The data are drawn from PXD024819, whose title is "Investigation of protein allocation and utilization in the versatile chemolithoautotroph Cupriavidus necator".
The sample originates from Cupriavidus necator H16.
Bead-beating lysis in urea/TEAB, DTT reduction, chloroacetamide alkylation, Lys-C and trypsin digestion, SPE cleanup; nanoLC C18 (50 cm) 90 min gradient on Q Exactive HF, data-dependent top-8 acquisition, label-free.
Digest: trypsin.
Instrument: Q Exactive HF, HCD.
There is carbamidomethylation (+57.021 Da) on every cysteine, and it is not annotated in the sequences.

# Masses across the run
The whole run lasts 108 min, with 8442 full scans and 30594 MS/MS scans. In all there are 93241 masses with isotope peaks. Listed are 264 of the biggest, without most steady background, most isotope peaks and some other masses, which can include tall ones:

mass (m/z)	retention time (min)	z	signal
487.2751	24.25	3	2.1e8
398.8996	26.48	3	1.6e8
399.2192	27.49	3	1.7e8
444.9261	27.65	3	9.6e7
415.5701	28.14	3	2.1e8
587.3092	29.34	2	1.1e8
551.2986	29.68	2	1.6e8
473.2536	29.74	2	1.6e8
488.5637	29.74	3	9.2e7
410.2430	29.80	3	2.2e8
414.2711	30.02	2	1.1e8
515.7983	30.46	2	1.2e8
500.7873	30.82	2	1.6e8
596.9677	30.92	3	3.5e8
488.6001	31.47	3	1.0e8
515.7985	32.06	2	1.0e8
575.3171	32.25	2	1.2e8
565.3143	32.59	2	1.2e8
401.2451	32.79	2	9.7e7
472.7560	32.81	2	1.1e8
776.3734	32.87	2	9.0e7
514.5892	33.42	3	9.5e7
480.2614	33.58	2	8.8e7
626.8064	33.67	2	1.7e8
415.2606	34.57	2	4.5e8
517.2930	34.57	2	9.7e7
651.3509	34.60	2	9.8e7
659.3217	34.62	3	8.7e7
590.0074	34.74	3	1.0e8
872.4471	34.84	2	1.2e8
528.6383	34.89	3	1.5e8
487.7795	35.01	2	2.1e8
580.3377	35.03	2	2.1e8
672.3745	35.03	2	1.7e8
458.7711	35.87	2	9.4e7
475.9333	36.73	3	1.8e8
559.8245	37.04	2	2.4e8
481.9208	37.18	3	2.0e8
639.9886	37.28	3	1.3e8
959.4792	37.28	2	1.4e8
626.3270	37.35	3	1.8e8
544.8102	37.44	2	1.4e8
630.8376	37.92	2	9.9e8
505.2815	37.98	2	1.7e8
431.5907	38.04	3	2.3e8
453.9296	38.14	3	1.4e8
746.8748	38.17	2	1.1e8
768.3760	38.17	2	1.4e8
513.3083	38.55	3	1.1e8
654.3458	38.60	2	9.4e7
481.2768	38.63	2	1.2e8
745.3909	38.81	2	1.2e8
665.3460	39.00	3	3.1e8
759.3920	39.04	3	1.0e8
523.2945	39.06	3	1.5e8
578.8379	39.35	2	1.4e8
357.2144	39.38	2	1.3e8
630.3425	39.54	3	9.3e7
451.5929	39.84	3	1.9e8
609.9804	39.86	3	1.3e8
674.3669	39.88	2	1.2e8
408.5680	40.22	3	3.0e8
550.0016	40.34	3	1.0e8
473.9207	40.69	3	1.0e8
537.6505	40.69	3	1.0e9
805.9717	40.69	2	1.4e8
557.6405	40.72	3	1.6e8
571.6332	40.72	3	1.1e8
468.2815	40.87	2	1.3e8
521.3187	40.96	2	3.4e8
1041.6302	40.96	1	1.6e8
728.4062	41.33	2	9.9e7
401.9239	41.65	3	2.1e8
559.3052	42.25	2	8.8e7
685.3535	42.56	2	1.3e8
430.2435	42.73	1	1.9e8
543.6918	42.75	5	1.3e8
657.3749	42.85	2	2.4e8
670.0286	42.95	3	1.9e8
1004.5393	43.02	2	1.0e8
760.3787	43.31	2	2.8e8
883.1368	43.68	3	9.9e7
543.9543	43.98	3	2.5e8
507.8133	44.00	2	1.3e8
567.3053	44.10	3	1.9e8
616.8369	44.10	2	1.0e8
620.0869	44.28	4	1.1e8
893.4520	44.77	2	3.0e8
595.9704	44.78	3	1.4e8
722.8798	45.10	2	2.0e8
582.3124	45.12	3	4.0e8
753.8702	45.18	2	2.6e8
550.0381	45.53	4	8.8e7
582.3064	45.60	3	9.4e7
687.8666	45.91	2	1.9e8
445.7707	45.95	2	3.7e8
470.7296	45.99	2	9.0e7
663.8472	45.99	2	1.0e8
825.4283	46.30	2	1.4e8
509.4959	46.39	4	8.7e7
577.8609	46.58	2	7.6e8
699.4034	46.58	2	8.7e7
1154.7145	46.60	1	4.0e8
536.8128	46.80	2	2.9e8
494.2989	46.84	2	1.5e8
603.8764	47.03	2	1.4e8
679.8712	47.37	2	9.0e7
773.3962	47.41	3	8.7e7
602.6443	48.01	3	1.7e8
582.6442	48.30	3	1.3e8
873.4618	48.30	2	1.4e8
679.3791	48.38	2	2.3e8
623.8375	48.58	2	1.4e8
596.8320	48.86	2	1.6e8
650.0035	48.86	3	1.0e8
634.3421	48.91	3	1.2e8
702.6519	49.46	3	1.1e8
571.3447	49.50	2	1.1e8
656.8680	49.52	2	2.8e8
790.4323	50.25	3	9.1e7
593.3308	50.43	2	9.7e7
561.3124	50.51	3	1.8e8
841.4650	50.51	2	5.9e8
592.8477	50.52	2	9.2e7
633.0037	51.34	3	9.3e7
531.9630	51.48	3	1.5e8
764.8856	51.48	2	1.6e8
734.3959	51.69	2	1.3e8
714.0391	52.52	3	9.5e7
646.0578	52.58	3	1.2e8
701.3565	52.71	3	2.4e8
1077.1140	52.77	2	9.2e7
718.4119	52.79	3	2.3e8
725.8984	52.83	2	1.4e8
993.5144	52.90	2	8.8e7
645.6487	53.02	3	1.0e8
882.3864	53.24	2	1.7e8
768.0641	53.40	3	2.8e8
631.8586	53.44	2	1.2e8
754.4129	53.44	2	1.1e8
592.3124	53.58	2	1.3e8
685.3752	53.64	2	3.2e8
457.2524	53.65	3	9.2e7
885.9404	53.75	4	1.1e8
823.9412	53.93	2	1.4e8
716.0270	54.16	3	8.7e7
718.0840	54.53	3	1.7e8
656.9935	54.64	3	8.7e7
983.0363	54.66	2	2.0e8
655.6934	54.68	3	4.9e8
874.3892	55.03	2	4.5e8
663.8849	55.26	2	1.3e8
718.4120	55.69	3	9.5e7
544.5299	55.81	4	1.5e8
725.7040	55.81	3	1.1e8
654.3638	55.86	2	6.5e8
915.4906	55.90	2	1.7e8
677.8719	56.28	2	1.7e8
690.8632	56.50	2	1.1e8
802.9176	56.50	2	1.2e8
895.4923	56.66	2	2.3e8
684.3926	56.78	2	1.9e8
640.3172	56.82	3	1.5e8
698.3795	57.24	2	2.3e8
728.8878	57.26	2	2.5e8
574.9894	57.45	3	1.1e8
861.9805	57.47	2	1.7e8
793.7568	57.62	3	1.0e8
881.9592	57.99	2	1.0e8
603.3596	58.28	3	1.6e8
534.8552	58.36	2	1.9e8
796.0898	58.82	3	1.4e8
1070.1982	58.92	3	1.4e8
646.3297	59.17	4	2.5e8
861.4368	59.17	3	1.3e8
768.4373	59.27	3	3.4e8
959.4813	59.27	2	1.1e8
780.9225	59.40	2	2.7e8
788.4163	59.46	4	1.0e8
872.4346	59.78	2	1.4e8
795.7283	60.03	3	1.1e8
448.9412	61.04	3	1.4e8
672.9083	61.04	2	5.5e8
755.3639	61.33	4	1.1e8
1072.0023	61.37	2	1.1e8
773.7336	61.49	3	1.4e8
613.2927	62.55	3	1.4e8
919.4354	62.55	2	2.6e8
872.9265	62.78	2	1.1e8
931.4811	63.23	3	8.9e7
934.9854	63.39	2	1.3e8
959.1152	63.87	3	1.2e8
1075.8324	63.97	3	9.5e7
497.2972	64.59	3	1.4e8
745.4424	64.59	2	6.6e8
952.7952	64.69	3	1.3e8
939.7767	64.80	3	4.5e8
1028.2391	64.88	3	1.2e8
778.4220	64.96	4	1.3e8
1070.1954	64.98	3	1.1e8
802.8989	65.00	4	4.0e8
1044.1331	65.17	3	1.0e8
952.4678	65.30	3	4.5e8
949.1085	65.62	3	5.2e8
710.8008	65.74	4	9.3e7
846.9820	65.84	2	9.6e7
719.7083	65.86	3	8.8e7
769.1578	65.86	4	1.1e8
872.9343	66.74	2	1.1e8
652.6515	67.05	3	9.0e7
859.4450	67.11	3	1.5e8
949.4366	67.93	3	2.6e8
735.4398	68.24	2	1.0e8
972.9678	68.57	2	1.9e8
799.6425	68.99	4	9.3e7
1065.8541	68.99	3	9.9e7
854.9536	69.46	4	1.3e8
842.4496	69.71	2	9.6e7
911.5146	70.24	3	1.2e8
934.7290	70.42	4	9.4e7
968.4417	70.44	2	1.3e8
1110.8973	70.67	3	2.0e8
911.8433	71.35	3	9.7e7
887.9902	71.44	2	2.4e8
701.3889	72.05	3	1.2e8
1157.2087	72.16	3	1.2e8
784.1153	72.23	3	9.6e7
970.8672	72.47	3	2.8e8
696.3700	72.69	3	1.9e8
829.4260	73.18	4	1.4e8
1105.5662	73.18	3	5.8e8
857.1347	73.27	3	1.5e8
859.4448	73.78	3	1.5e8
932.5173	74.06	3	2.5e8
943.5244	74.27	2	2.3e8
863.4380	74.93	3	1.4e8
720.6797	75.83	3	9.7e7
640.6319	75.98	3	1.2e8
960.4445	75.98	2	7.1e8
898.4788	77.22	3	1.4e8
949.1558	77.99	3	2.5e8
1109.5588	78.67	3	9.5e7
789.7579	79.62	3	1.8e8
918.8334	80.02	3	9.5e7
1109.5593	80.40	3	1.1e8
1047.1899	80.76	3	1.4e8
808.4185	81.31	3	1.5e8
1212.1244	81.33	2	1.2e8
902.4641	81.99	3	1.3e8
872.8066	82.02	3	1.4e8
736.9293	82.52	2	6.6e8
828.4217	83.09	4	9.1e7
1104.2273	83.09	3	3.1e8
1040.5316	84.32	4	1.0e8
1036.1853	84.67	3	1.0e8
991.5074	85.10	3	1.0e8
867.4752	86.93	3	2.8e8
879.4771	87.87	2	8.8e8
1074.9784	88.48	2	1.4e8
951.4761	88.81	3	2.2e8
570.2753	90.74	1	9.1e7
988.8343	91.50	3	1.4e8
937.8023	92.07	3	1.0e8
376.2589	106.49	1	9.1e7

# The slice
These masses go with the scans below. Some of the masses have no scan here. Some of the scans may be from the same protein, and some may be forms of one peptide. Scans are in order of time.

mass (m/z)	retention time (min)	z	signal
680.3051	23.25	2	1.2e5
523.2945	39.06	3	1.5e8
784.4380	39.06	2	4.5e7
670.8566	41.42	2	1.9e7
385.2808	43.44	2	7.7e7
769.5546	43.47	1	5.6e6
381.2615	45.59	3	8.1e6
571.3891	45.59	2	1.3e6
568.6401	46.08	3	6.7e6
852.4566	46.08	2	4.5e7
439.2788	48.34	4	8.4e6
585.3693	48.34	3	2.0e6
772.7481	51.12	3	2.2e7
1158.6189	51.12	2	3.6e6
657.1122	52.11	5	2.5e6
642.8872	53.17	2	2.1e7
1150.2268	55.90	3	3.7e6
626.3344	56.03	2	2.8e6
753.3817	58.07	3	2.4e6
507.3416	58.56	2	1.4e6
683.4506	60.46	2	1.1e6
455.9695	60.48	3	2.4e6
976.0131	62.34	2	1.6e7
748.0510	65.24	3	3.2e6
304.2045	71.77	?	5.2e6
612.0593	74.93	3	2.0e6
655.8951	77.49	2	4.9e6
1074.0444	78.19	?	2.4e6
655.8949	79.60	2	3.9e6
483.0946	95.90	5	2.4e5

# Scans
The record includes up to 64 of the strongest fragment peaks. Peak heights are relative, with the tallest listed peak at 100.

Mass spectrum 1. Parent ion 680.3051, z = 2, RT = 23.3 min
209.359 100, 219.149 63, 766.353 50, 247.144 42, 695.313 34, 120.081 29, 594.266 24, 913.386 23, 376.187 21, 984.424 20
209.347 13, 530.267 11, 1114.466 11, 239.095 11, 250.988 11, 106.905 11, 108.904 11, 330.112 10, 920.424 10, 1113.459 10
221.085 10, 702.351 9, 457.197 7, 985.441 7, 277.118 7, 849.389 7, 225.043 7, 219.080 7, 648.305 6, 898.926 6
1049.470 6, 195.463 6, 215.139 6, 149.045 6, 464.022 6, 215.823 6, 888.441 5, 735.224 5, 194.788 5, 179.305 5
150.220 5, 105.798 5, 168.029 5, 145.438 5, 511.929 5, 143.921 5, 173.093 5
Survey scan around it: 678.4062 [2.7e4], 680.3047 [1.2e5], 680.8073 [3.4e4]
Rank 1: VFEAM(+15.99)ATGM(+15.99)AGSR (prob. 0.99)
Fragment ions: 120.081 = imm. F, 173.093 = internal AT, 219.080 = internal AM(+15.99), 219.149 = a2, 247.144 = b2, 277.118 = internal FE, 376.187 = b3, 457.197 = y9++, 530.267 = y6-CH4SO, 648.305 = prec-CH4SO++, 695.313 = y7, 702.351 = y8-CH4SO, 849.389 = y9-CH4SO, 913.386 = y9, 920.424 = y10-CH4SO, 984.424 = y10, 1049.470 = y11-CH4SO, 1113.459 = y11, 1114.466 = y11 isotope

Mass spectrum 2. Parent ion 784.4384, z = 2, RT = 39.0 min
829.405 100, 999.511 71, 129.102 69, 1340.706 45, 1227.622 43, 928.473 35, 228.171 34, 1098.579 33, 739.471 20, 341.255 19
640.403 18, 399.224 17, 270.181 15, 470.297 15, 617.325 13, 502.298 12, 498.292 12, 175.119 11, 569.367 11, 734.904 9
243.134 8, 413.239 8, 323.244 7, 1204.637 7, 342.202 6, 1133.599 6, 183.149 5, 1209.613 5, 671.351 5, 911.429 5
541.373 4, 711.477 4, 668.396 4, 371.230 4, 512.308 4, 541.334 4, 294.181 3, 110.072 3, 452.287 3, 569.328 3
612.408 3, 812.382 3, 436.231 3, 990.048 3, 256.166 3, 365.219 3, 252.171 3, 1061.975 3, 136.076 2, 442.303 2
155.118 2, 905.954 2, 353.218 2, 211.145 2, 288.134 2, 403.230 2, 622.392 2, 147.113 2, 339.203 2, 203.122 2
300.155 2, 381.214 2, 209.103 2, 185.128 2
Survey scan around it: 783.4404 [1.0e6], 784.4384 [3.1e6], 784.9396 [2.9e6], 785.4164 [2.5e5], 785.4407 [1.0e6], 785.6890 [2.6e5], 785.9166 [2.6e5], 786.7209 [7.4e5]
Rank 1: VKIEVAVPDDVVER (prob. 0.99)
Fragment ions: 175.119 = y1, 211.145 = b2-NH3, 228.171 = b2, 243.134 = internal IE, 270.181 = internal VAV, 300.155 = internal EVA, 323.244 = b3-H2O, 341.255 = b3, 342.202 = internal IEV, 353.218 = internal KIE-H2O, 371.230 = internal KIE, 399.224 = internal EVAV, 403.230 = y3, 413.239 = internal IEVA, 442.303 = a4, 452.287 = b4-H2O, 470.297 = b4, 502.298 = y4, 541.373 = a5, 569.367 = b5, 612.408 = a6, 617.325 = y5, 622.392 = b6-H2O, 640.403 = b6, 711.477 = a7, 734.904 = y13++, 739.471 = b7, 812.382 = y7-NH3, 829.405 = y7, 928.473 = y8, 999.511 = y9, 1098.579 = y10, 1209.613 = y11-H2O, 1227.622 = y11, 1340.706 = y12

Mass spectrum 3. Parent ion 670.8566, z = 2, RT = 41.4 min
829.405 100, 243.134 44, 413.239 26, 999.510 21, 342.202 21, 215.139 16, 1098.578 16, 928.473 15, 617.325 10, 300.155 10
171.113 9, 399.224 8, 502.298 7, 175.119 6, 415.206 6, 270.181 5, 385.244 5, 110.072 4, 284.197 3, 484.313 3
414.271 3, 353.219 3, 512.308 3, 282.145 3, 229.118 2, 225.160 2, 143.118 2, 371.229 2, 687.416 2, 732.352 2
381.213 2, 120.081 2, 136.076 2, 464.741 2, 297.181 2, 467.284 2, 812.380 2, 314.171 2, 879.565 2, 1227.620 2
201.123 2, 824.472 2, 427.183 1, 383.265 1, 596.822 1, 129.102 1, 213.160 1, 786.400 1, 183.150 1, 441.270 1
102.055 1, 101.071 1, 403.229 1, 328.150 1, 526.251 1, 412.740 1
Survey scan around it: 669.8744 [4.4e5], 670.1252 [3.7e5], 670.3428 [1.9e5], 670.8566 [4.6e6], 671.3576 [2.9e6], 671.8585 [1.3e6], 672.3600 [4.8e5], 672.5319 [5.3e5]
Against scan 2, the neutral mass is about 227.16 Da lighter. Recurring here: scan 2's y3, y4, y5, y7, y8, y9, y10 and y11. Moved by the same mass: that scan's b4 to 243.134 (b2 here), b5 to 342.202 (b3 here), b6 to 413.239 (b4 here), b7 to 512.308 (b5 here).
Rank 1: IEVAVPDDVVER (prob. 0.99)
Fragment ions: 102.055 = imm. E, 143.118 = internal VA-CO, 171.113 = internal VA, 175.119 = y1, 201.123 = internal EV-CO, 215.139 = a2, 229.118 = internal EV, 243.134 = b2, 270.181 = internal VAV, 282.145 = internal EVA-H2O, 300.155 = internal EVA, 314.171 = internal DVV, 342.202 = b3, 385.244 = a4, 399.224 = internal EVAV, 403.229 = y3, 413.239 = b4, 415.206 = y7++, 427.183 = internal VPDD, 464.741 = y8++, 484.313 = a5, 502.298 = y4, 512.308 = b5, 526.251 = internal PDDVV, 617.325 = y5, 732.352 = y6, 812.380 = y7-NH3, 829.405 = y7, 928.473 = y8, 999.510 = y9, 1098.578 = y10, 1227.620 = y11

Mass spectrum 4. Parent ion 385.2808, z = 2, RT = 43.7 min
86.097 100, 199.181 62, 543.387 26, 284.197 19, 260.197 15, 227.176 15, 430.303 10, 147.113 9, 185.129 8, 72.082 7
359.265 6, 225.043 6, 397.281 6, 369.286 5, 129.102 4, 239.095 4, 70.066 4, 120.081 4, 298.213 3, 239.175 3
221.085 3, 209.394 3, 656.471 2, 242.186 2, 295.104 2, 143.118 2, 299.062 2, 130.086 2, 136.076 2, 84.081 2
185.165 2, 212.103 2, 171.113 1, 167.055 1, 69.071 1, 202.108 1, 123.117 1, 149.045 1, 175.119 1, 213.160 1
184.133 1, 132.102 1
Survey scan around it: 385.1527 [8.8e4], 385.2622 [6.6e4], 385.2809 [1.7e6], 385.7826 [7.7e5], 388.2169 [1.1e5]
Rank 1: LIIAVIK (prob. 0.99)
Fragment ions: 72.082 = imm. V, 84.081 = imm. K-NH3, 86.097 = imm. L/I, 129.102 = y1-H2O, 130.086 = y1-NH3, 143.118 = internal AV-CO, 147.113 = y1, 171.113 = internal AV, 185.129 = internal IA, 185.165 = internal VI-CO, 199.181 = a2, 213.160 = internal VI, 227.176 = b2, 242.186 = y2-H2O, 260.197 = y2, 284.197 = internal IAV, 298.213 = internal IIA, 359.265 = y3, 397.281 = internal IIAV, 430.303 = y4, 543.387 = y5, 656.471 = y6

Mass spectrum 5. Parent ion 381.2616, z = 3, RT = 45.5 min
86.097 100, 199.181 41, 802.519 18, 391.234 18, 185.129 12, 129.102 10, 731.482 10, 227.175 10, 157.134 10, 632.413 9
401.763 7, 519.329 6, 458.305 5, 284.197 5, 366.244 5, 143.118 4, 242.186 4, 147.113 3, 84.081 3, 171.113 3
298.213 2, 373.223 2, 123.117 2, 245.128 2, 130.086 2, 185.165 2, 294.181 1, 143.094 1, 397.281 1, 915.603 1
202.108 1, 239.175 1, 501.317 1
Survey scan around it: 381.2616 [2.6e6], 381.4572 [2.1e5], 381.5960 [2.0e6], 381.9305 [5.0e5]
Compared with scan 4, the neutral mass is about 372.22 Da heavier. Recurring here: scan 4's b2 and y1. Shifted by that mass: scan 4's y2 to 632.413 (y5 here), y3 to 731.482 (y6 here), y4 to 802.519 (y7 here), y5 to 915.603 (y8 here).
Rank 1: LIIAVIKPFK (prob. 0.99)
Fragment ions: 84.081 = imm. K-NH3, 86.097 = imm. L/I, 129.102 = y1-H2O, 130.086 = y1-NH3, 143.118 = internal AV-CO, 147.113 = y1, 157.134 = internal IA-CO, 171.113 = internal AV, 185.129 = internal IA, 199.181 = a2, 227.175 = b2, 242.186 = internal IK, 245.128 = internal PF, 284.197 = internal IAV, 294.181 = y2, 298.213 = internal IIA, 366.244 = y6++, 373.223 = y3-H2O, 391.234 = y3, 397.281 = internal IIAV, 401.763 = y7++, 458.305 = y8++, 501.317 = y4-H2O, 519.329 = y4, 632.413 = y5, 731.482 = y6, 802.519 = y7, 915.603 = y8

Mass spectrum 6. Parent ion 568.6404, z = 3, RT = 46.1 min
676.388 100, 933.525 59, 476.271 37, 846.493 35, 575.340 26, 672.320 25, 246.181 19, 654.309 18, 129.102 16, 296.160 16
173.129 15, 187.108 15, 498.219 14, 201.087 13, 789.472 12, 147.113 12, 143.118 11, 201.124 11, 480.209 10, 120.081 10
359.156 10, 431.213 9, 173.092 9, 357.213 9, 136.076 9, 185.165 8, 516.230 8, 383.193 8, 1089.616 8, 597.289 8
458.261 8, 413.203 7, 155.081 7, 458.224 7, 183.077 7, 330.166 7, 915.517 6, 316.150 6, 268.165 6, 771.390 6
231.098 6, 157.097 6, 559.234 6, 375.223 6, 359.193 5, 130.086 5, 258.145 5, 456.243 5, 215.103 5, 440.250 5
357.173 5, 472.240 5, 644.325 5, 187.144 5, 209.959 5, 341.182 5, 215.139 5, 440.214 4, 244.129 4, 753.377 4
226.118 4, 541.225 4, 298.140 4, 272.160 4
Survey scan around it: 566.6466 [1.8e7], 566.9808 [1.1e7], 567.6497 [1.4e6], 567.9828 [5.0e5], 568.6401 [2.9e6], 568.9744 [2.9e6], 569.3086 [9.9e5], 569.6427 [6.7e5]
Rank 1: EALSDVGVSGITVTEVK (prob. 0.99)
Fragment ions: 129.102 = y1-H2O, 130.086 = y1-NH3, 147.113 = y1, 157.097 = internal VG, 173.092 = a2, 173.129 = internal LS-CO, 183.077 = b2-H2O, 187.108 = internal VS, 187.144 = internal IT-CO, 201.087 = b2, 201.124 = internal LS, 215.103 = internal DV, 215.139 = internal IT, 226.118 = internal GVS-H2O, 231.098 = internal TE, 244.129 = internal GVS, 246.181 = y2, 258.145 = internal SGI, 272.160 = internal ALS, 296.160 = b3-H2O, 298.140 = internal LSD-H2O, 316.150 = internal LSD, 330.166 = internal VTE, 357.213 = y3-H2O, 359.156 = internal SDVG, 359.193 = internal SGIT, 375.223 = y3, 383.193 = b4-H2O, 431.213 = internal TVTE, 458.261 = y4-H2O, 476.271 = y4, 498.219 = b5-H2O, 516.230 = b5, 575.340 = y5, 597.289 = b6-H2O, 644.325 = a7, 654.309 = b7-H2O, 672.320 = b7, 676.388 = y6, 753.377 = b8-H2O, 771.390 = b8, 789.472 = y7, 846.493 = y8, 915.517 = y9-H2O, 933.525 = y9, 1089.616 = y11

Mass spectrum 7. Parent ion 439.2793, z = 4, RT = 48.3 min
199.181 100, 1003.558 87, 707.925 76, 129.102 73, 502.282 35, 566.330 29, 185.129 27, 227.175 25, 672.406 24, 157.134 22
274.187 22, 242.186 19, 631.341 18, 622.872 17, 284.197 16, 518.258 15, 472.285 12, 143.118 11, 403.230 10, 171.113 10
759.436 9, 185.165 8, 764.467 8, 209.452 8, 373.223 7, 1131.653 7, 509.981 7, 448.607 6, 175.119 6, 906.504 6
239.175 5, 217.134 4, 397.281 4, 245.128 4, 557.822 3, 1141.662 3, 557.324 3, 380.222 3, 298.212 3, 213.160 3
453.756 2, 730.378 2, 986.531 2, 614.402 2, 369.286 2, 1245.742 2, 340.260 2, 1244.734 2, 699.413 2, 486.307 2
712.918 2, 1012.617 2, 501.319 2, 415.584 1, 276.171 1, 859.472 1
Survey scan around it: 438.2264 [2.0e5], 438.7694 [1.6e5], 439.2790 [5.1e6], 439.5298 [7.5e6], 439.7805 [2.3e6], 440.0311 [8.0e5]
Against scan 5, the neutral mass is about 612.33 Da heavier. Shared peaks include scan 5's b2. Shifted by that mass: scan 5's y1 to 759.436 (y6 here), y2 to 906.504 (y7 here), y3 to 1003.558 (y8 here), y4 to 1131.653 (y9 here), y5 to 1244.734 (y10 here).
Rank 1: LIIAVIKPFKLDEVR (prob. 0.99)
Fragment ions: 143.118 = internal AV-CO, 157.134 = internal IA-CO, 171.113 = internal AV, 175.119 = y1, 185.129 = internal IA, 185.165 = internal VI-CO, 199.181 = a2, 213.160 = internal VI, 217.134 = internal PF-CO, 227.175 = b2, 242.186 = internal IK, 245.128 = internal PF, 274.187 = y2, 276.171 = internal FK, 284.197 = internal IAV, 298.212 = internal IIA, 340.260 = b3, 373.223 = internal KPF, 380.222 = y6++, 397.281 = internal IIAV, 403.230 = y3, 415.584 = y10+++, 448.607 = y11+++, 453.756 = y7++, 472.285 = y12+++, 486.307 = internal IKPF, 501.319 = internal KPFK, 502.282 = y8++, 509.981 = y13+++, 518.258 = y4, 557.324 = y9-H2O++, 557.822 = y9-NH3++, 566.330 = y9++, 622.872 = y10++, 631.341 = y5, 672.406 = y11++, 699.413 = y12-NH3++, 707.925 = y12++, 730.378 = internal PFKLDE, 759.436 = y6, 764.467 = y13++, 906.504 = y7, 986.531 = y8-NH3, 1003.558 = y8, 1131.653 = y9, 1244.734 = y10, 1245.742 = y10 isotope

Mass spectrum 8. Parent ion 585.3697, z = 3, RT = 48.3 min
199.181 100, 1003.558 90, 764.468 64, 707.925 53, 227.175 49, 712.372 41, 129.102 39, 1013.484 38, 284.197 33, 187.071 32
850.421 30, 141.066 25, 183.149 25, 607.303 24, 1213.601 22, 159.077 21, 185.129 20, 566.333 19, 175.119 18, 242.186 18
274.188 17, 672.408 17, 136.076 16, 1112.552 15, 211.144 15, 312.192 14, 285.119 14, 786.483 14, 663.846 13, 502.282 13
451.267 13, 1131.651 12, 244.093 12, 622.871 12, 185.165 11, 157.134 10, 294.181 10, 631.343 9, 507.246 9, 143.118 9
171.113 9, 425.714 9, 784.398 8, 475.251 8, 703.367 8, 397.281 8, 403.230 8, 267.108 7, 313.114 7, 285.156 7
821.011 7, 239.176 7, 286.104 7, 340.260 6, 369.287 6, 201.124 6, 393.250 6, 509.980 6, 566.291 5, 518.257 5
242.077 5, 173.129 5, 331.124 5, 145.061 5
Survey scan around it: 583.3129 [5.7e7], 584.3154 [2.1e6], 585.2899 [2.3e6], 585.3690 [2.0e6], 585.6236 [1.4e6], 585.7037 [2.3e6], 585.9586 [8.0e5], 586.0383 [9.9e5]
The same neutral mass as scan 7, at another charge and at about the same time. Recurring here: scan 7's y8++, y9, y9++, y10++, y11++, y12++, y13++ and y13+++.
Rank 1: LIIAVIKPFKLDEVR (prob. 0.99)
Fragment ions: 143.118 = internal AV-CO, 157.134 = internal IA-CO, 171.113 = internal AV, 175.119 = y1, 185.129 = internal IA, 199.181 = a2, 227.175 = b2, 242.186 = internal IK, 274.188 = y2, 284.197 = internal IAV, 340.260 = b3, 397.281 = internal IIAV, 403.230 = y3, 502.282 = y8++, 509.980 = y13+++, 518.257 = y4, 566.333 = y9++, 622.871 = y10++, 631.343 = y5, 672.408 = y11++, 707.925 = y12++, 764.468 = y13++, 821.011 = y14++, 1003.558 = y8, 1131.651 = y9

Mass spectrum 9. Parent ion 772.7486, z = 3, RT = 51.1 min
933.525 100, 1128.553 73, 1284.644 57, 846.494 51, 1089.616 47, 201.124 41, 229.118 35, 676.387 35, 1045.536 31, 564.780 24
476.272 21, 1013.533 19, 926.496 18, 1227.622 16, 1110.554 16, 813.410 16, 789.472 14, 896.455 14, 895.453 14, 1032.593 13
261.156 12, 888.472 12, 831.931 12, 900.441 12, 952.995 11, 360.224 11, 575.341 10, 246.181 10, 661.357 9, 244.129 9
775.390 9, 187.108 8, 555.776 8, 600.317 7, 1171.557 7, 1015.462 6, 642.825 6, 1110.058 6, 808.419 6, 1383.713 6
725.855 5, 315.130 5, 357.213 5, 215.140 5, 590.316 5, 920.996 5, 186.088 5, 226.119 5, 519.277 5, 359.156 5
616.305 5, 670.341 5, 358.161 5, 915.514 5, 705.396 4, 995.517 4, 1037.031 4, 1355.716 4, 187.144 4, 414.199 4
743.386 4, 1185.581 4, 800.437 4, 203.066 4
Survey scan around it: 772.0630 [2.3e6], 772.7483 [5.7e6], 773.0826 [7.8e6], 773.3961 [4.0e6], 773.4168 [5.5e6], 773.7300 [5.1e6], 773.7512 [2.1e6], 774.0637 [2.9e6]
Relative to scan 6, the neutral mass is about 612.32 Da heavier. The peaks in common include that scan's y2, y4, y5, y6, y7, y8, y9 and y11. Shifted by that mass: that scan's b2 to 813.410 (b7 here), b5 to 1128.553 (b10 here), b7 to 1284.644 (b12 here), b8 to 1383.713 (b13 here).
Rank 1: LDEVREALSDVGVSGITVTEVK (prob. 0.99)
Fragment ions: 187.108 = internal VS, 201.124 = a2, 203.066 = internal SD, 226.119 = internal GVS-H2O, 229.118 = b2, 244.129 = internal GVS, 246.181 = y2, 357.213 = y3-H2O, 358.161 = b3, 359.156 = internal SDVG, 476.272 = y4, 555.776 = b10-H2O++, 564.780 = b10++, 575.341 = y5, 642.825 = b12++, 676.387 = y6, 789.472 = y7, 813.410 = b7, 846.494 = y8, 915.514 = y9-H2O, 926.496 = b8, 933.525 = y9, 995.517 = b9-H2O, 1013.533 = b9, 1032.593 = y10, 1089.616 = y11, 1128.553 = b10, 1227.622 = b11, 1284.644 = b12, 1355.716 = a13, 1383.713 = b13
Probable co-eluting peptide: ITTINAAAGTGSFNVSFAAGDVTK (3+, m/z 771.73): 215.140 = b2, 519.277 = y5, 590.316 = y6, 808.419 = y8, 895.453 = y9

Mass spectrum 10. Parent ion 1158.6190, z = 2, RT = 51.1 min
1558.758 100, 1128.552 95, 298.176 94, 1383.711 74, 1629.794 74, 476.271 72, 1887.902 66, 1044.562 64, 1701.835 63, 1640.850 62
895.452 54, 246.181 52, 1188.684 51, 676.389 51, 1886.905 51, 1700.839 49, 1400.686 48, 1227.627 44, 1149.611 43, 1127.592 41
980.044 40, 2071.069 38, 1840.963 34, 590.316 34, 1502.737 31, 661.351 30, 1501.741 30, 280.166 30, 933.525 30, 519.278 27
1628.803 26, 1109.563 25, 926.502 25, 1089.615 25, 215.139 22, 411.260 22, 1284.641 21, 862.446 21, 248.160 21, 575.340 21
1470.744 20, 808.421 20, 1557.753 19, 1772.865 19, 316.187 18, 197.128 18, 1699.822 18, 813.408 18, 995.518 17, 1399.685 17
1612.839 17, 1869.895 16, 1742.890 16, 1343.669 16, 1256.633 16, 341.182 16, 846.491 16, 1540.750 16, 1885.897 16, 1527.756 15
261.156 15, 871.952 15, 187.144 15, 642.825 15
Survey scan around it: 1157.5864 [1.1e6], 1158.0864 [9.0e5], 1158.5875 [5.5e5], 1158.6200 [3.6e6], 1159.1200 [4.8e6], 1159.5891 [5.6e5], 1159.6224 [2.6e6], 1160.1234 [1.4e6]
Same neutral mass as scan 9, at another charge and at about the same time. The peaks in common include scan 9's b13, y2, y4, y5, y6, y8, y9 and y11.
Rank 1: LDEVREALSDVGVSGITVTEVK (prob. 0.99)
Fragment ions: 246.181 = y2, 476.271 = y4, 575.340 = y5, 642.825 = b12++, 676.389 = y6, 813.408 = b7, 846.491 = y8, 862.446 = b17-H2O++, 926.502 = b8, 933.525 = y9, 980.044 = y19++, 995.518 = b9-H2O, 1044.562 = y20++, 1089.615 = y11, 1128.552 = b10, 1149.611 = prec-H2O++, 1188.684 = y12, 1227.627 = b11, 1284.641 = b12, 1383.711 = b13, 1470.744 = b14, 1527.756 = b15, 1640.850 = b16, 1840.963 = b18, 2071.069 = b20
Probable co-eluting peptide: ITTINAAAGTGSFNVSFAAGDVTK (2+, m/z 1157.09): 215.139 = b2, 248.160 = y2, 316.187 = b3, 519.278 = y5, 590.316 = y6, 661.351 = y7, 808.421 = y8, 895.452 = y9, 1399.685 = y14, 1557.753 = y16, 1699.822 = y18

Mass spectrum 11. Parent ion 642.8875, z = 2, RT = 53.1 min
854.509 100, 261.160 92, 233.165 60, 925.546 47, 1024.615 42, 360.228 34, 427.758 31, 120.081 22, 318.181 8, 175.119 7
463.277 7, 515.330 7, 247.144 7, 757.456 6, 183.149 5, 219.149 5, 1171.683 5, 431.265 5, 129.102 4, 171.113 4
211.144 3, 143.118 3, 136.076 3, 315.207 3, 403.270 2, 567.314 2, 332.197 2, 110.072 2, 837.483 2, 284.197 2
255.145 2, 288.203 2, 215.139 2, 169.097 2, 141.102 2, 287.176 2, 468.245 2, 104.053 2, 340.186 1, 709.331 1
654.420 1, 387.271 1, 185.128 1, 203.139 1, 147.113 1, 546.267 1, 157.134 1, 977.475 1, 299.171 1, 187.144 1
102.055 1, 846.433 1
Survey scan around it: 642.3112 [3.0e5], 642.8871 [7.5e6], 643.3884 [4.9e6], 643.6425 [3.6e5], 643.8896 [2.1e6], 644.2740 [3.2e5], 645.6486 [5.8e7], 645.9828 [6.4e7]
Rank 1: IFVAPIEQVIR (prob. 0.99)
Fragment ions: 102.055 = imm. E, 120.081 = imm. F, 141.102 = internal AP-CO, 143.118 = internal VA-CO, 169.097 = internal AP, 171.113 = internal VA, 175.119 = y1, 183.149 = internal PI-CO, 211.144 = internal PI, 219.149 = internal FV-CO, 233.165 = a2, 247.144 = internal FV, 261.160 = b2, 288.203 = y2, 318.181 = internal FVA, 340.186 = internal PIE, 360.228 = b3, 387.271 = y3, 403.270 = a4, 427.758 = y7++, 431.265 = b4, 463.277 = y8++, 468.245 = internal PIEQ, 515.330 = y4, 567.314 = internal PIEQV, 757.456 = y6, 837.483 = y7-NH3, 854.509 = y7, 925.546 = y8, 1024.615 = y9, 1171.683 = y10

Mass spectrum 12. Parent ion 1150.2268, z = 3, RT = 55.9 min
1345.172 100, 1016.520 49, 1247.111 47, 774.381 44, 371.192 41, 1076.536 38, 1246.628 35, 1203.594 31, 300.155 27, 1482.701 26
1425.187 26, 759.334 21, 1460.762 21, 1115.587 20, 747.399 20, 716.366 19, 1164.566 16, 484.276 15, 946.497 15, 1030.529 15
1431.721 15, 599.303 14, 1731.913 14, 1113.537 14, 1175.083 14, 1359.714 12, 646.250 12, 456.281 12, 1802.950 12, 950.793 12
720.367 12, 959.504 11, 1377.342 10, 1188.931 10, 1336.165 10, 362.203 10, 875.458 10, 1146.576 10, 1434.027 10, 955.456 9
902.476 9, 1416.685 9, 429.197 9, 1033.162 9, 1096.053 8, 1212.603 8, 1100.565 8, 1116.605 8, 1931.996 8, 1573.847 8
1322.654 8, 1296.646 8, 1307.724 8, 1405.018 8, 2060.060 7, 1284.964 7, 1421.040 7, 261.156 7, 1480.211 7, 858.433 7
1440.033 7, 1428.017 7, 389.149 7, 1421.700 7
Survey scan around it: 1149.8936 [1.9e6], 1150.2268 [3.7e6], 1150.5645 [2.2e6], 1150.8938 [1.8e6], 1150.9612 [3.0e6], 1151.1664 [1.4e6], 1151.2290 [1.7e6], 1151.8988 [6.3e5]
Rank 1: GIEALDCPVSGGTMGAEAGTLTIMVGGKPEMLER as its M+1 isotope (prob. 0.99)
Fragment ions: 300.155 = b3, 371.192 = b4, 389.149 = internal LDC, 429.197 = internal EALD, 456.281 = a5, 484.276 = b5, 599.303 = b6, 759.334 = b7, 774.381 = y6, 902.476 = y7, 955.456 = b9, 959.504 = y8, 1016.520 = y9, 1030.529 = y20++, 1096.053 = y21++, 1115.587 = y10, 1146.576 = y22++, 1175.083 = y23++, 1203.594 = y24++, 1246.628 = y11, 1247.111 = y25++, 1296.646 = y26++, 1336.165 = y27-H2O++, 1345.172 = y27++, 1359.714 = y12, 1416.685 = y28-NH3++, 1425.187 = y28++, 1460.762 = y13, 1482.701 = y29++, 1573.847 = y14, 1731.913 = y16, 1802.950 = y17, 1931.996 = y18, 2060.060 = y20

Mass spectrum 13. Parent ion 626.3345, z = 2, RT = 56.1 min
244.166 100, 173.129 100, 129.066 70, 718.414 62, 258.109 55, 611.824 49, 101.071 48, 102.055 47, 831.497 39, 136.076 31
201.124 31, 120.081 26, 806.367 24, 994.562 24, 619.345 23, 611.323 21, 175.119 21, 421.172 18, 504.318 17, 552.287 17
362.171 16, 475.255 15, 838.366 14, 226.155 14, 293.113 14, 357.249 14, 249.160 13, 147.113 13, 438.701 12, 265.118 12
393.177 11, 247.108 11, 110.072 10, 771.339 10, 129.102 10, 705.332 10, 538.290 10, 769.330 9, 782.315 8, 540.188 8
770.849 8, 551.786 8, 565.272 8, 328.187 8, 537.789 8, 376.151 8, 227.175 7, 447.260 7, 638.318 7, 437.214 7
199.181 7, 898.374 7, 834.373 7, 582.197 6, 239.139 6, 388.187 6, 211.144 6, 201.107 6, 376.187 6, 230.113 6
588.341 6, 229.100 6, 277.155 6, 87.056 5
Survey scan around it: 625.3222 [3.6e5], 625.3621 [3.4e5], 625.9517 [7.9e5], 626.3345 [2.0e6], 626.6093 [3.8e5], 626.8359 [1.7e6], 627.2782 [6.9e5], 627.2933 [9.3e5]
Rank 1: GAEYIVDFLPK (prob. 0.99)
Fragment ions: 101.071 = a2, 102.055 = imm. E, 120.081 = imm. F, 129.066 = b2, 129.102 = y1-H2O, 136.076 = imm. Y, 147.113 = y1, 211.144 = internal LP, 226.155 = y2-H2O, 230.113 = a3, 244.166 = y2, 249.160 = internal YI-CO, 258.109 = b3, 265.118 = internal EY-CO, 277.155 = internal YI, 293.113 = internal EY, 328.187 = internal IVD, 357.249 = y3, 362.171 = internal VDF, 376.187 = internal DFL, 393.177 = a4, 421.172 = b4, 475.255 = internal IVDF, 504.318 = y4, 619.345 = y5, 718.414 = y6, 831.497 = y7, 994.562 = y8

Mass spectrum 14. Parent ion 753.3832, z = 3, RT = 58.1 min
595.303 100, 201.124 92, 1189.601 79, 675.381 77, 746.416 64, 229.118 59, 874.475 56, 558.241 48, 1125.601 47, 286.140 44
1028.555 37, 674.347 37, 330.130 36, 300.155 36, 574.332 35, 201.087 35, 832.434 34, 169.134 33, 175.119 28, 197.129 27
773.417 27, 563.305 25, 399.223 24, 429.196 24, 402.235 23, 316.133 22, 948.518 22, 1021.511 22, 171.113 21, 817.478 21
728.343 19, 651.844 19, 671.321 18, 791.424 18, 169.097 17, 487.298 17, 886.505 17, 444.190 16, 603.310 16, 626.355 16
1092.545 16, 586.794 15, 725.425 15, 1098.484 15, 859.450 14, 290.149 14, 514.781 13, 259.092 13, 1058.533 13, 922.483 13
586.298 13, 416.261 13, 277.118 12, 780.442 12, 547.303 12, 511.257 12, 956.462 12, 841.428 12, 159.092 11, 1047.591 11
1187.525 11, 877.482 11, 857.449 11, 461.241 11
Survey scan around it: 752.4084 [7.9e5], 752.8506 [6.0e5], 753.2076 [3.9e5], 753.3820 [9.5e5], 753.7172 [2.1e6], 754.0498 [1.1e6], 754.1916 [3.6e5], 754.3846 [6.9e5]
Rank 1: DIAEEIGLDLPAM(+15.99)QATSAQLR (prob. 0.99)
Fragment ions: 169.097 = internal PA, 171.113 = internal IG, 175.119 = y1, 201.087 = internal AE, 201.124 = a2, 229.118 = b2, 259.092 = internal EE, 286.140 = internal GLD, 300.155 = b3, 316.133 = internal PAM(+15.99), 330.130 = internal AEE, 399.223 = internal IGLD, 416.261 = y3, 429.196 = b4, 444.190 = internal PAM(+15.99)Q, 487.298 = y4, 511.257 = y9++, 558.241 = b5, 563.305 = y11-CH4SO++, 574.332 = y5, 586.298 = y11-H2O++, 586.794 = y11-NH3++, 595.303 = y11++, 651.844 = y12++, 671.321 = b6, 675.381 = y6, 728.343 = b7, 746.416 = y7, 841.428 = b8, 857.449 = y8-NH3, 874.475 = y8, 956.462 = b9, 1021.511 = y9, 1028.555 = y10-CH4SO, 1092.545 = y10, 1125.601 = y11-CH4SO, 1189.601 = y11

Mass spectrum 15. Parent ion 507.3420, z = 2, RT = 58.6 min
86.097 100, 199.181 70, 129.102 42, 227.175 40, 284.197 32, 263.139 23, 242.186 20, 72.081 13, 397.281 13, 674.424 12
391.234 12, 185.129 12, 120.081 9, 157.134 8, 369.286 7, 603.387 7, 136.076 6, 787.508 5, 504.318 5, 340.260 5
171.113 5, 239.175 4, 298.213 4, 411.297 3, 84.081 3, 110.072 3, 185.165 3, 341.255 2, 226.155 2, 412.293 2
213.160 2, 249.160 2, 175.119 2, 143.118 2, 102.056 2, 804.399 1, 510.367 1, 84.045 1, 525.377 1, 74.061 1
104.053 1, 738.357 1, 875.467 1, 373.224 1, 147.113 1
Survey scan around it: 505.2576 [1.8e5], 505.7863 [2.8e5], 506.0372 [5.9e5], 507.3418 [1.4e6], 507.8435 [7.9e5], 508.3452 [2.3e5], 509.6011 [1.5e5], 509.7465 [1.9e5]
Relative to scan 5, this peptide measures about 128.09 Da lighter. The peaks in common include that scan's b2. Shifted by that mass: that scan's y3 to 263.139 (y2 here), y4 to 391.234 (y3 here), y5 to 504.318 (y4 here), y6 to 603.387 (y5 here), y7 to 674.424 (y6 here).
Rank 1: LIIAVIKPF (prob. 0.99)
Fragment ions: 72.081 = imm. V, 84.081 = imm. K-NH3, 86.097 = imm. L/I, 120.081 = imm. F, 143.118 = internal AV-CO, 157.134 = internal IA-CO, 171.113 = internal AV, 185.129 = internal IA, 185.165 = internal VI-CO, 199.181 = a2, 213.160 = internal VI, 226.155 = internal KP, 227.175 = b2, 242.186 = internal IK, 263.139 = y2, 284.197 = internal IAV, 298.213 = internal IIA, 340.260 = b3, 341.255 = internal VIK, 373.224 = y3-H2O, 391.234 = y3, 397.281 = internal IIAV, 411.297 = b4, 412.293 = internal AVIK, 504.318 = y4, 510.367 = b5, 603.387 = y5, 674.424 = y6, 787.508 = y7

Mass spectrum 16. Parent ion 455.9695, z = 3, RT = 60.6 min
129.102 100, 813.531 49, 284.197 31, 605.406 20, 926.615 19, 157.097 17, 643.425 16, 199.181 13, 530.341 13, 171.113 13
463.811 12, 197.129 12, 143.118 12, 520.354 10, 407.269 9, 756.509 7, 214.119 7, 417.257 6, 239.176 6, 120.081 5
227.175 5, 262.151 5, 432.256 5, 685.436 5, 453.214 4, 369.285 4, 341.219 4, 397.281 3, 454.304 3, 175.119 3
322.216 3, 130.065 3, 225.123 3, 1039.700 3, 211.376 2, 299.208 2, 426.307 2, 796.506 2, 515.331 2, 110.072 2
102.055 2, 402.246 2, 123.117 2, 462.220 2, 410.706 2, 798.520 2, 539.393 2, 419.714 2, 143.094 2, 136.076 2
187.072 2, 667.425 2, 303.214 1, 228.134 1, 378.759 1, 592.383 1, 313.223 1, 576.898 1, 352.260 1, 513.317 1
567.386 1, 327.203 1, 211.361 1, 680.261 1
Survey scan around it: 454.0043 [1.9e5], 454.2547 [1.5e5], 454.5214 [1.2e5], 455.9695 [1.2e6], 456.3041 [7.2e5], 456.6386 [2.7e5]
Rank 1: GVGLLIGLLLNRK (prob. 0.99)
Fragment ions: 129.102 = a2, 143.118 = internal GL-CO, 157.097 = b2, 171.113 = internal GL, 199.181 = internal LL-CO, 214.119 = b3, 227.175 = internal LL, 228.134 = internal LN, 284.197 = internal GLL, 299.208 = a4, 303.214 = y2, 322.216 = y5++, 327.203 = b4, 341.219 = internal LLN, 378.759 = y6++, 397.281 = internal GLLI, 407.269 = y7++, 417.257 = y3, 454.304 = internal LLLN, 463.811 = y8++, 513.317 = y4-NH3, 520.354 = y9++, 530.341 = y4, 576.898 = y10++, 592.383 = b7-H2O, 605.406 = y11++, 643.425 = y5, 756.509 = y6, 796.506 = y7-NH3, 813.531 = y7, 926.615 = y8, 1039.700 = y9

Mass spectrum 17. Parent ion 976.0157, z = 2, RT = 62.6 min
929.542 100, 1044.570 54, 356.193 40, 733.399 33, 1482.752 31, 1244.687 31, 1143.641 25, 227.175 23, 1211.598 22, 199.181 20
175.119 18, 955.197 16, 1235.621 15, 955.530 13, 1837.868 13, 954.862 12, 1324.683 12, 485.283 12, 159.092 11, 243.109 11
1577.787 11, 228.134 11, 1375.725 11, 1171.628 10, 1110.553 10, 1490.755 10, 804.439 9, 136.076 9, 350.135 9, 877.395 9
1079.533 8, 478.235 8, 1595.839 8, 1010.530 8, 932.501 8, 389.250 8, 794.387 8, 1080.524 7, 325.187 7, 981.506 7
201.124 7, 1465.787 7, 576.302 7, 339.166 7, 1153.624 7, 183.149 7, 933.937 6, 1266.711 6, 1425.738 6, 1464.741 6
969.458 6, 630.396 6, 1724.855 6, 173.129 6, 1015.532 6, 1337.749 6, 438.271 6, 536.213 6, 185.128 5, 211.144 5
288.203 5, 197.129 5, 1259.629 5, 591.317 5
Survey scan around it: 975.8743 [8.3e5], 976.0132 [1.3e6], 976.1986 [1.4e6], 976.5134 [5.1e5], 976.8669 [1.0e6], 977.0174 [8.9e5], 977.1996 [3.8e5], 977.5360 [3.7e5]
Rank 1: LLFSDMTVDPTTGAITLR (prob. 0.99)
Fragment ions: 173.129 = internal TV-CO, 175.119 = y1, 185.128 = internal AI, 199.181 = a2, 201.124 = internal TV, 227.175 = b2, 288.203 = y2, 350.135 = internal FSD, 389.250 = y3, 576.302 = b5, 630.396 = y6, 929.542 = y9, 1044.570 = y10, 1143.641 = y11, 1244.687 = y12, 1375.725 = y13, 1490.755 = y14, 1577.787 = y15, 1724.855 = y16
Probable co-eluting peptide: INQIGTLTETFAAIEMAK (2+, m/z 976.01): 228.134 = b2, 356.193 = b3, 478.235 = y4, 591.317 = y5, 981.506 = y9, 1110.553 = y10, 1211.598 = y11, 1324.683 = y12, 1425.738 = y13, 1482.752 = y14, 1595.839 = y15

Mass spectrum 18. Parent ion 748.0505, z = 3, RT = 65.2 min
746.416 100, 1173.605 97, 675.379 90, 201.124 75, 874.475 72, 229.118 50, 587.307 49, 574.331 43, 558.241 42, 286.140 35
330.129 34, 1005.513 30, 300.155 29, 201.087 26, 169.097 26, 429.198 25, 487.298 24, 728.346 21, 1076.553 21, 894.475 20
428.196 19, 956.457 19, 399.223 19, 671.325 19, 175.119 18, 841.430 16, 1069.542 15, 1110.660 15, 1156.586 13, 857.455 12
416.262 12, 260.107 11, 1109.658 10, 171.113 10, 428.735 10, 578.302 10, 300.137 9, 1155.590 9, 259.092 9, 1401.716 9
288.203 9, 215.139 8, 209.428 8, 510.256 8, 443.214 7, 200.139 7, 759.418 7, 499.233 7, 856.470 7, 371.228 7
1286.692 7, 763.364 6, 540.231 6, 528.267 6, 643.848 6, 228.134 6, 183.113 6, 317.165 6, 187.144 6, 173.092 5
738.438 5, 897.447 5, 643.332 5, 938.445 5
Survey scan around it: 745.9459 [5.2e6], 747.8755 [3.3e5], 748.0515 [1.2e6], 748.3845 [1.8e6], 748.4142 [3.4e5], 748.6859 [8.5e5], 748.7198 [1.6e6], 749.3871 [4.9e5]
Relative to scan 14, this peptide measures about 16.00 Da lighter. Recurring here: scan 14's b9, y1, y3, y4, y5, y6, y7 and y8. Moved by the same mass, divided by the ion's charge: that scan's y9 to 1005.513, y10 to 1076.553, y11 to 1173.605, y11++ to 587.307, y12++ to 643.848.
Rank 1: DIAEEIGLDLPAMQATSAQLR (prob. 0.99)
Fragment ions: 169.097 = internal PA, 171.113 = internal IG, 173.092 = internal AT, 175.119 = y1, 201.087 = internal AE, 201.124 = a2, 229.118 = b2, 259.092 = internal EE, 260.107 = internal MQ, 286.140 = internal GLD, 288.203 = y2, 300.137 = internal PAM, 300.155 = b3, 330.129 = internal AEE, 399.223 = internal IGLD, 416.262 = y3, 428.196 = internal PAMQ, 428.735 = y8-H2O++, 429.198 = b4, 443.214 = internal IAEE, 487.298 = y4, 499.233 = internal PAMQA, 540.231 = b5-H2O, 558.241 = b5, 574.331 = y5, 578.302 = y11-H2O++, 587.307 = y11++, 643.332 = a6, 643.848 = y12++, 671.325 = b6, 675.379 = y6, 728.346 = b7, 746.416 = y7, 841.430 = b8, 856.470 = y8-H2O, 857.455 = y8-NH3, 874.475 = y8, 938.445 = b9-H2O, 956.457 = b9, 1005.513 = y9, 1069.542 = b10, 1076.553 = y10, 1155.590 = y11-H2O, 1156.586 = y11-NH3, 1173.605 = y11, 1286.692 = y12, 1401.716 = y13

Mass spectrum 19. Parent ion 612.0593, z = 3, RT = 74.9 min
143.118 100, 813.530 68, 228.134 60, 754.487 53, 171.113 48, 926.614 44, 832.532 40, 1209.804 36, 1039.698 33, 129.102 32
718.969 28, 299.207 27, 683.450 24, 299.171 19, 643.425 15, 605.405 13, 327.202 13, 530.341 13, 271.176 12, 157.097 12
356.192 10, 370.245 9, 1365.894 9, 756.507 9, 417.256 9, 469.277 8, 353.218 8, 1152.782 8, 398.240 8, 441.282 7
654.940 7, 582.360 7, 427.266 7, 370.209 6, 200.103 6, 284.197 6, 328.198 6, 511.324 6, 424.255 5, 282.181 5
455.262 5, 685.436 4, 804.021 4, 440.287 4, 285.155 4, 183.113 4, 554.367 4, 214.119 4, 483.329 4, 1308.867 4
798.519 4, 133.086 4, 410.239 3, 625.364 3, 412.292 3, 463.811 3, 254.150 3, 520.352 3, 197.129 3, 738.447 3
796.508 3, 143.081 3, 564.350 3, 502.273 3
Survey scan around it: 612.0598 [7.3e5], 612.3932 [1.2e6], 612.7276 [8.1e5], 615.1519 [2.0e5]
Against scan 16, this peptide measures about 468.27 Da heavier. Recurring here: scan 16's y5, y6, y7, y8, y8++, y9, y9++ and y11++. Moved by the same mass: that scan's b2 to 625.364 (b8 here).
Rank 1: AVGVAAGVGLLIGLLLNRK (prob. 0.99)
Fragment ions: 129.102 = y1-H2O, 143.081 = internal AA, 143.118 = a2, 157.097 = internal VG, 171.113 = b2, 200.103 = internal AAG, 214.119 = internal GVG, 228.134 = b3, 284.197 = internal GLL, 285.155 = internal AGVG, 299.171 = internal GVAA, 299.207 = a4, 327.202 = b4, 370.245 = y6-NH3++, 398.240 = b5, 417.256 = y3, 441.282 = a6, 463.811 = y8++, 469.277 = b6, 520.352 = y9++, 530.341 = y4, 605.405 = y11++, 625.364 = b8, 643.425 = y5, 654.940 = y12++, 683.450 = y13++, 718.969 = y14++, 754.487 = y15++, 756.507 = y6, 796.508 = y7-NH3, 804.021 = y16++, 813.530 = y7, 832.532 = y17++, 926.614 = y8, 1039.698 = y9, 1152.782 = y10, 1209.804 = y11, 1308.867 = y12, 1365.894 = y13

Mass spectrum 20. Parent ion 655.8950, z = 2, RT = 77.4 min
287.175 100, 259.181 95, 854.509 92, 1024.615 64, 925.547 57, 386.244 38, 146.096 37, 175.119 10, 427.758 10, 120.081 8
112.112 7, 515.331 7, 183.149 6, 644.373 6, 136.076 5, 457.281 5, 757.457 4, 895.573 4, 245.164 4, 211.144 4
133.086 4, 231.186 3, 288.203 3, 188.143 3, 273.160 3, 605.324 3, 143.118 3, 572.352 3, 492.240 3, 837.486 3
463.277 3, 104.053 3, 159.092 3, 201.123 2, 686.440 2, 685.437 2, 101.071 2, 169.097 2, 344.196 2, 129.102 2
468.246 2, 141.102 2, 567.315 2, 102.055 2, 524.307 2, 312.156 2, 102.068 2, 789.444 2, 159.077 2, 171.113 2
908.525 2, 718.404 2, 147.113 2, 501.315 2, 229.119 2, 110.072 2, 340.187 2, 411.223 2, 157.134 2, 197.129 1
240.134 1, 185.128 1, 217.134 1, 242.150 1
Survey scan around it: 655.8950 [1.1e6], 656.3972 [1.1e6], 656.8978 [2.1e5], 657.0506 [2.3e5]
Relative to scan 11, the neutral mass is about 26.01 Da heavier. Shared peaks include that scan's y2, y4, y6, y7, y7++, y8, y8++ and y9. Shifted by that mass: that scan's b2 to 287.175, b3 to 386.244, b4 to 457.281.
Rank 1: (+26.02)-IFVAPIEQVIR (prob. 0.85)
Fragment ions: 101.071 = imm. Q, 102.055 = imm. E, 112.112 = a1, 120.081 = imm. F, 141.102 = internal AP-CO, 143.118 = internal VA-CO, 169.097 = internal AP, 171.113 = internal VA, 175.119 = y1, 183.149 = internal PI-CO, 211.144 = internal PI, 259.181 = a2, 287.175 = b2, 288.203 = y2, 340.187 = internal PIE, 386.244 = b3, 411.223 = internal APIE, 427.758 = y7++, 457.281 = b4, 463.277 = y8++, 468.246 = internal PIEQ, 515.331 = y4, 567.315 = internal PIEQV, 644.373 = y5, 757.457 = y6, 837.486 = y7-NH3, 854.509 = y7, 908.525 = y8-NH3, 925.547 = y8, 1024.615 = y9

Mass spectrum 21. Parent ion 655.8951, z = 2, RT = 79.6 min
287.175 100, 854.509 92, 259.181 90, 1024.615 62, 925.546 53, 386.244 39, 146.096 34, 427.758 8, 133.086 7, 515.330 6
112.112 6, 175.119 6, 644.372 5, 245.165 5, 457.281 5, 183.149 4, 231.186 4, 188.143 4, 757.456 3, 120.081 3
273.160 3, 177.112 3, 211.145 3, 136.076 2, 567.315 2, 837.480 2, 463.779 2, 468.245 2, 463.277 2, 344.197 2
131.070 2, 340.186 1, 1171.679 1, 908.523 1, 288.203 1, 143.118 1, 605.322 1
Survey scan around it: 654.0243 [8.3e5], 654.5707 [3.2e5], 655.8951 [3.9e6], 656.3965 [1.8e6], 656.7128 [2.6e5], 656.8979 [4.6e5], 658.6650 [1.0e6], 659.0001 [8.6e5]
Same precursor as scan 20, but 2 min later. The peaks in common include that scan's y4, y5, y6, y7, y7++, y8, y8++ and y9.
Rank 1: (+26.02)-IFVAPIEQVIR (prob. 0.85)
Fragment ions: 112.112 = a1, 120.081 = imm. F, 175.119 = y1, 183.149 = internal PI-CO, 211.145 = internal PI, 259.181 = a2, 287.175 = b2, 288.203 = y2, 340.186 = internal PIE, 386.244 = b3, 427.758 = y7++, 457.281 = b4, 463.277 = y8++, 463.779 = y8++ isotope, 468.245 = internal PIEQ, 515.330 = y4, 567.315 = internal PIEQV, 644.372 = y5, 757.456 = y6, 837.480 = y7-NH3, 854.509 = y7, 908.523 = y8-NH3, 925.546 = y8, 1024.615 = y9, 1171.679 = y10

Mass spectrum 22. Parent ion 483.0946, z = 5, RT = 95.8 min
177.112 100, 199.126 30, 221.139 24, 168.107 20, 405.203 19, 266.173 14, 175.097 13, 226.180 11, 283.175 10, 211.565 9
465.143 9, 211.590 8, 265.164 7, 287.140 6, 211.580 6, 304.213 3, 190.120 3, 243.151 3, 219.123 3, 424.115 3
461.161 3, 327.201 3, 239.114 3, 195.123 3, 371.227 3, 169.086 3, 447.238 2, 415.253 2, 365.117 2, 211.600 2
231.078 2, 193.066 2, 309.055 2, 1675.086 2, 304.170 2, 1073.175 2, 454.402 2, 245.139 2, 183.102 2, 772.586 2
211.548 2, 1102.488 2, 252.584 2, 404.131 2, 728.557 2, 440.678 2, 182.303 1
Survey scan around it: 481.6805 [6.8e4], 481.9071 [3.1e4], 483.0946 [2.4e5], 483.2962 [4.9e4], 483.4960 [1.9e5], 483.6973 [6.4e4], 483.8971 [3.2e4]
Rank 1: no confident match

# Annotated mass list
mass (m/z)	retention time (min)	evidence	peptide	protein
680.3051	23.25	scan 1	VFEAM(+15.99)ATGM(+15.99)AGSR	3-Hydroxyisobutyrate dehydrogenase (Q0K7E1)
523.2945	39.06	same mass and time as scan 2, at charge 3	VKIEVAVPDDVVER	glnK
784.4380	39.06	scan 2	VKIEVAVPDDVVER	glnK
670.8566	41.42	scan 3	IEVAVPDDVVER	glnK
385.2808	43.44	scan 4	LIIAVIK	glnK
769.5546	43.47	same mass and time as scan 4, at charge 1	LIIAVIK	glnK
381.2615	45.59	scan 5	LIIAVIKPFK	glnK
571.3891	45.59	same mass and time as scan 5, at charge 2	LIIAVIKPFK	glnK
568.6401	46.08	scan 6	EALSDVGVSGITVTEVK	glnK
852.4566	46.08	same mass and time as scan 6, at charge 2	EALSDVGVSGITVTEVK	glnK
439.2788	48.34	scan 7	LIIAVIKPFKLDEVR	glnK
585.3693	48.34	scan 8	LIIAVIKPFKLDEVR	glnK
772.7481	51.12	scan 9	LDEVREALSDVGVSGITVTEVK	glnK
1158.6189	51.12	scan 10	LDEVREALSDVGVSGITVTEVK	glnK
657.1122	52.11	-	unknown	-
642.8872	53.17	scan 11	IFVAPIEQVIR	glnK
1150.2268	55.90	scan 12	GIEALDCPVSGGTMGAEAGTLTIMVGGKPEMLER as its M+1 isotope	3-Hydroxyisobutyrate dehydrogenase (Q0K7E1)
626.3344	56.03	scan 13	GAEYIVDFLPK	glnK
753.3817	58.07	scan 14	DIAEEIGLDLPAM(+15.99)QATSAQLR	3-Hydroxyisobutyrate dehydrogenase (Q0K7E1)
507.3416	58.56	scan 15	LIIAVIKPF	glnK
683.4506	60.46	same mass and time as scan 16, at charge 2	GVGLLIGLLLNRK	Uncharacterized conserved protein (Q0K7X3)
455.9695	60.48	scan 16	GVGLLIGLLLNRK	Uncharacterized conserved protein (Q0K7X3)
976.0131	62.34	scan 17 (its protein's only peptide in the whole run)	LLFSDMTVDPTTGAITLR	Acriflavin resistance protein A (Q0K5D6) (rests on one peptide)
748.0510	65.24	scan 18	DIAEEIGLDLPAMQATSAQLR	3-Hydroxyisobutyrate dehydrogenase (Q0K7E1)
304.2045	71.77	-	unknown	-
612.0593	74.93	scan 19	AVGVAAGVGLLIGLLLNRK	Uncharacterized conserved protein (Q0K7X3)
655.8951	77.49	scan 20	(+26.02)-IFVAPIEQVIR	glnK
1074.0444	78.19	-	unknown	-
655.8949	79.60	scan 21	(+26.02)-IFVAPIEQVIR	glnK
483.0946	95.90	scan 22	unknown	-

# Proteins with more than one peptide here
- Scans 1, 12, 14 and 18: 3 peptides of 3-Hydroxyisobutyrate dehydrogenase (H16_A3004, Q0K7E1). These scans cover residues 119-152, 208-220 and 252-272 of its 293 residues.
- Scans 2, 3, 4, 5, 6, 7, 8, 9, 10, 11, 13, 15, 20 and 21: 10 peptides of Nitrogen regulatory protein PII (glnK, Q0KEV0). These scans cover residues 3-34, 48-72 and 91-101 of its 112 residues.
- Scans 16 and 19: 2 peptides of Uncharacterized conserved protein (H16_A2820, Q0K7X3). These scans cover residues 90-108 of its 108 residues.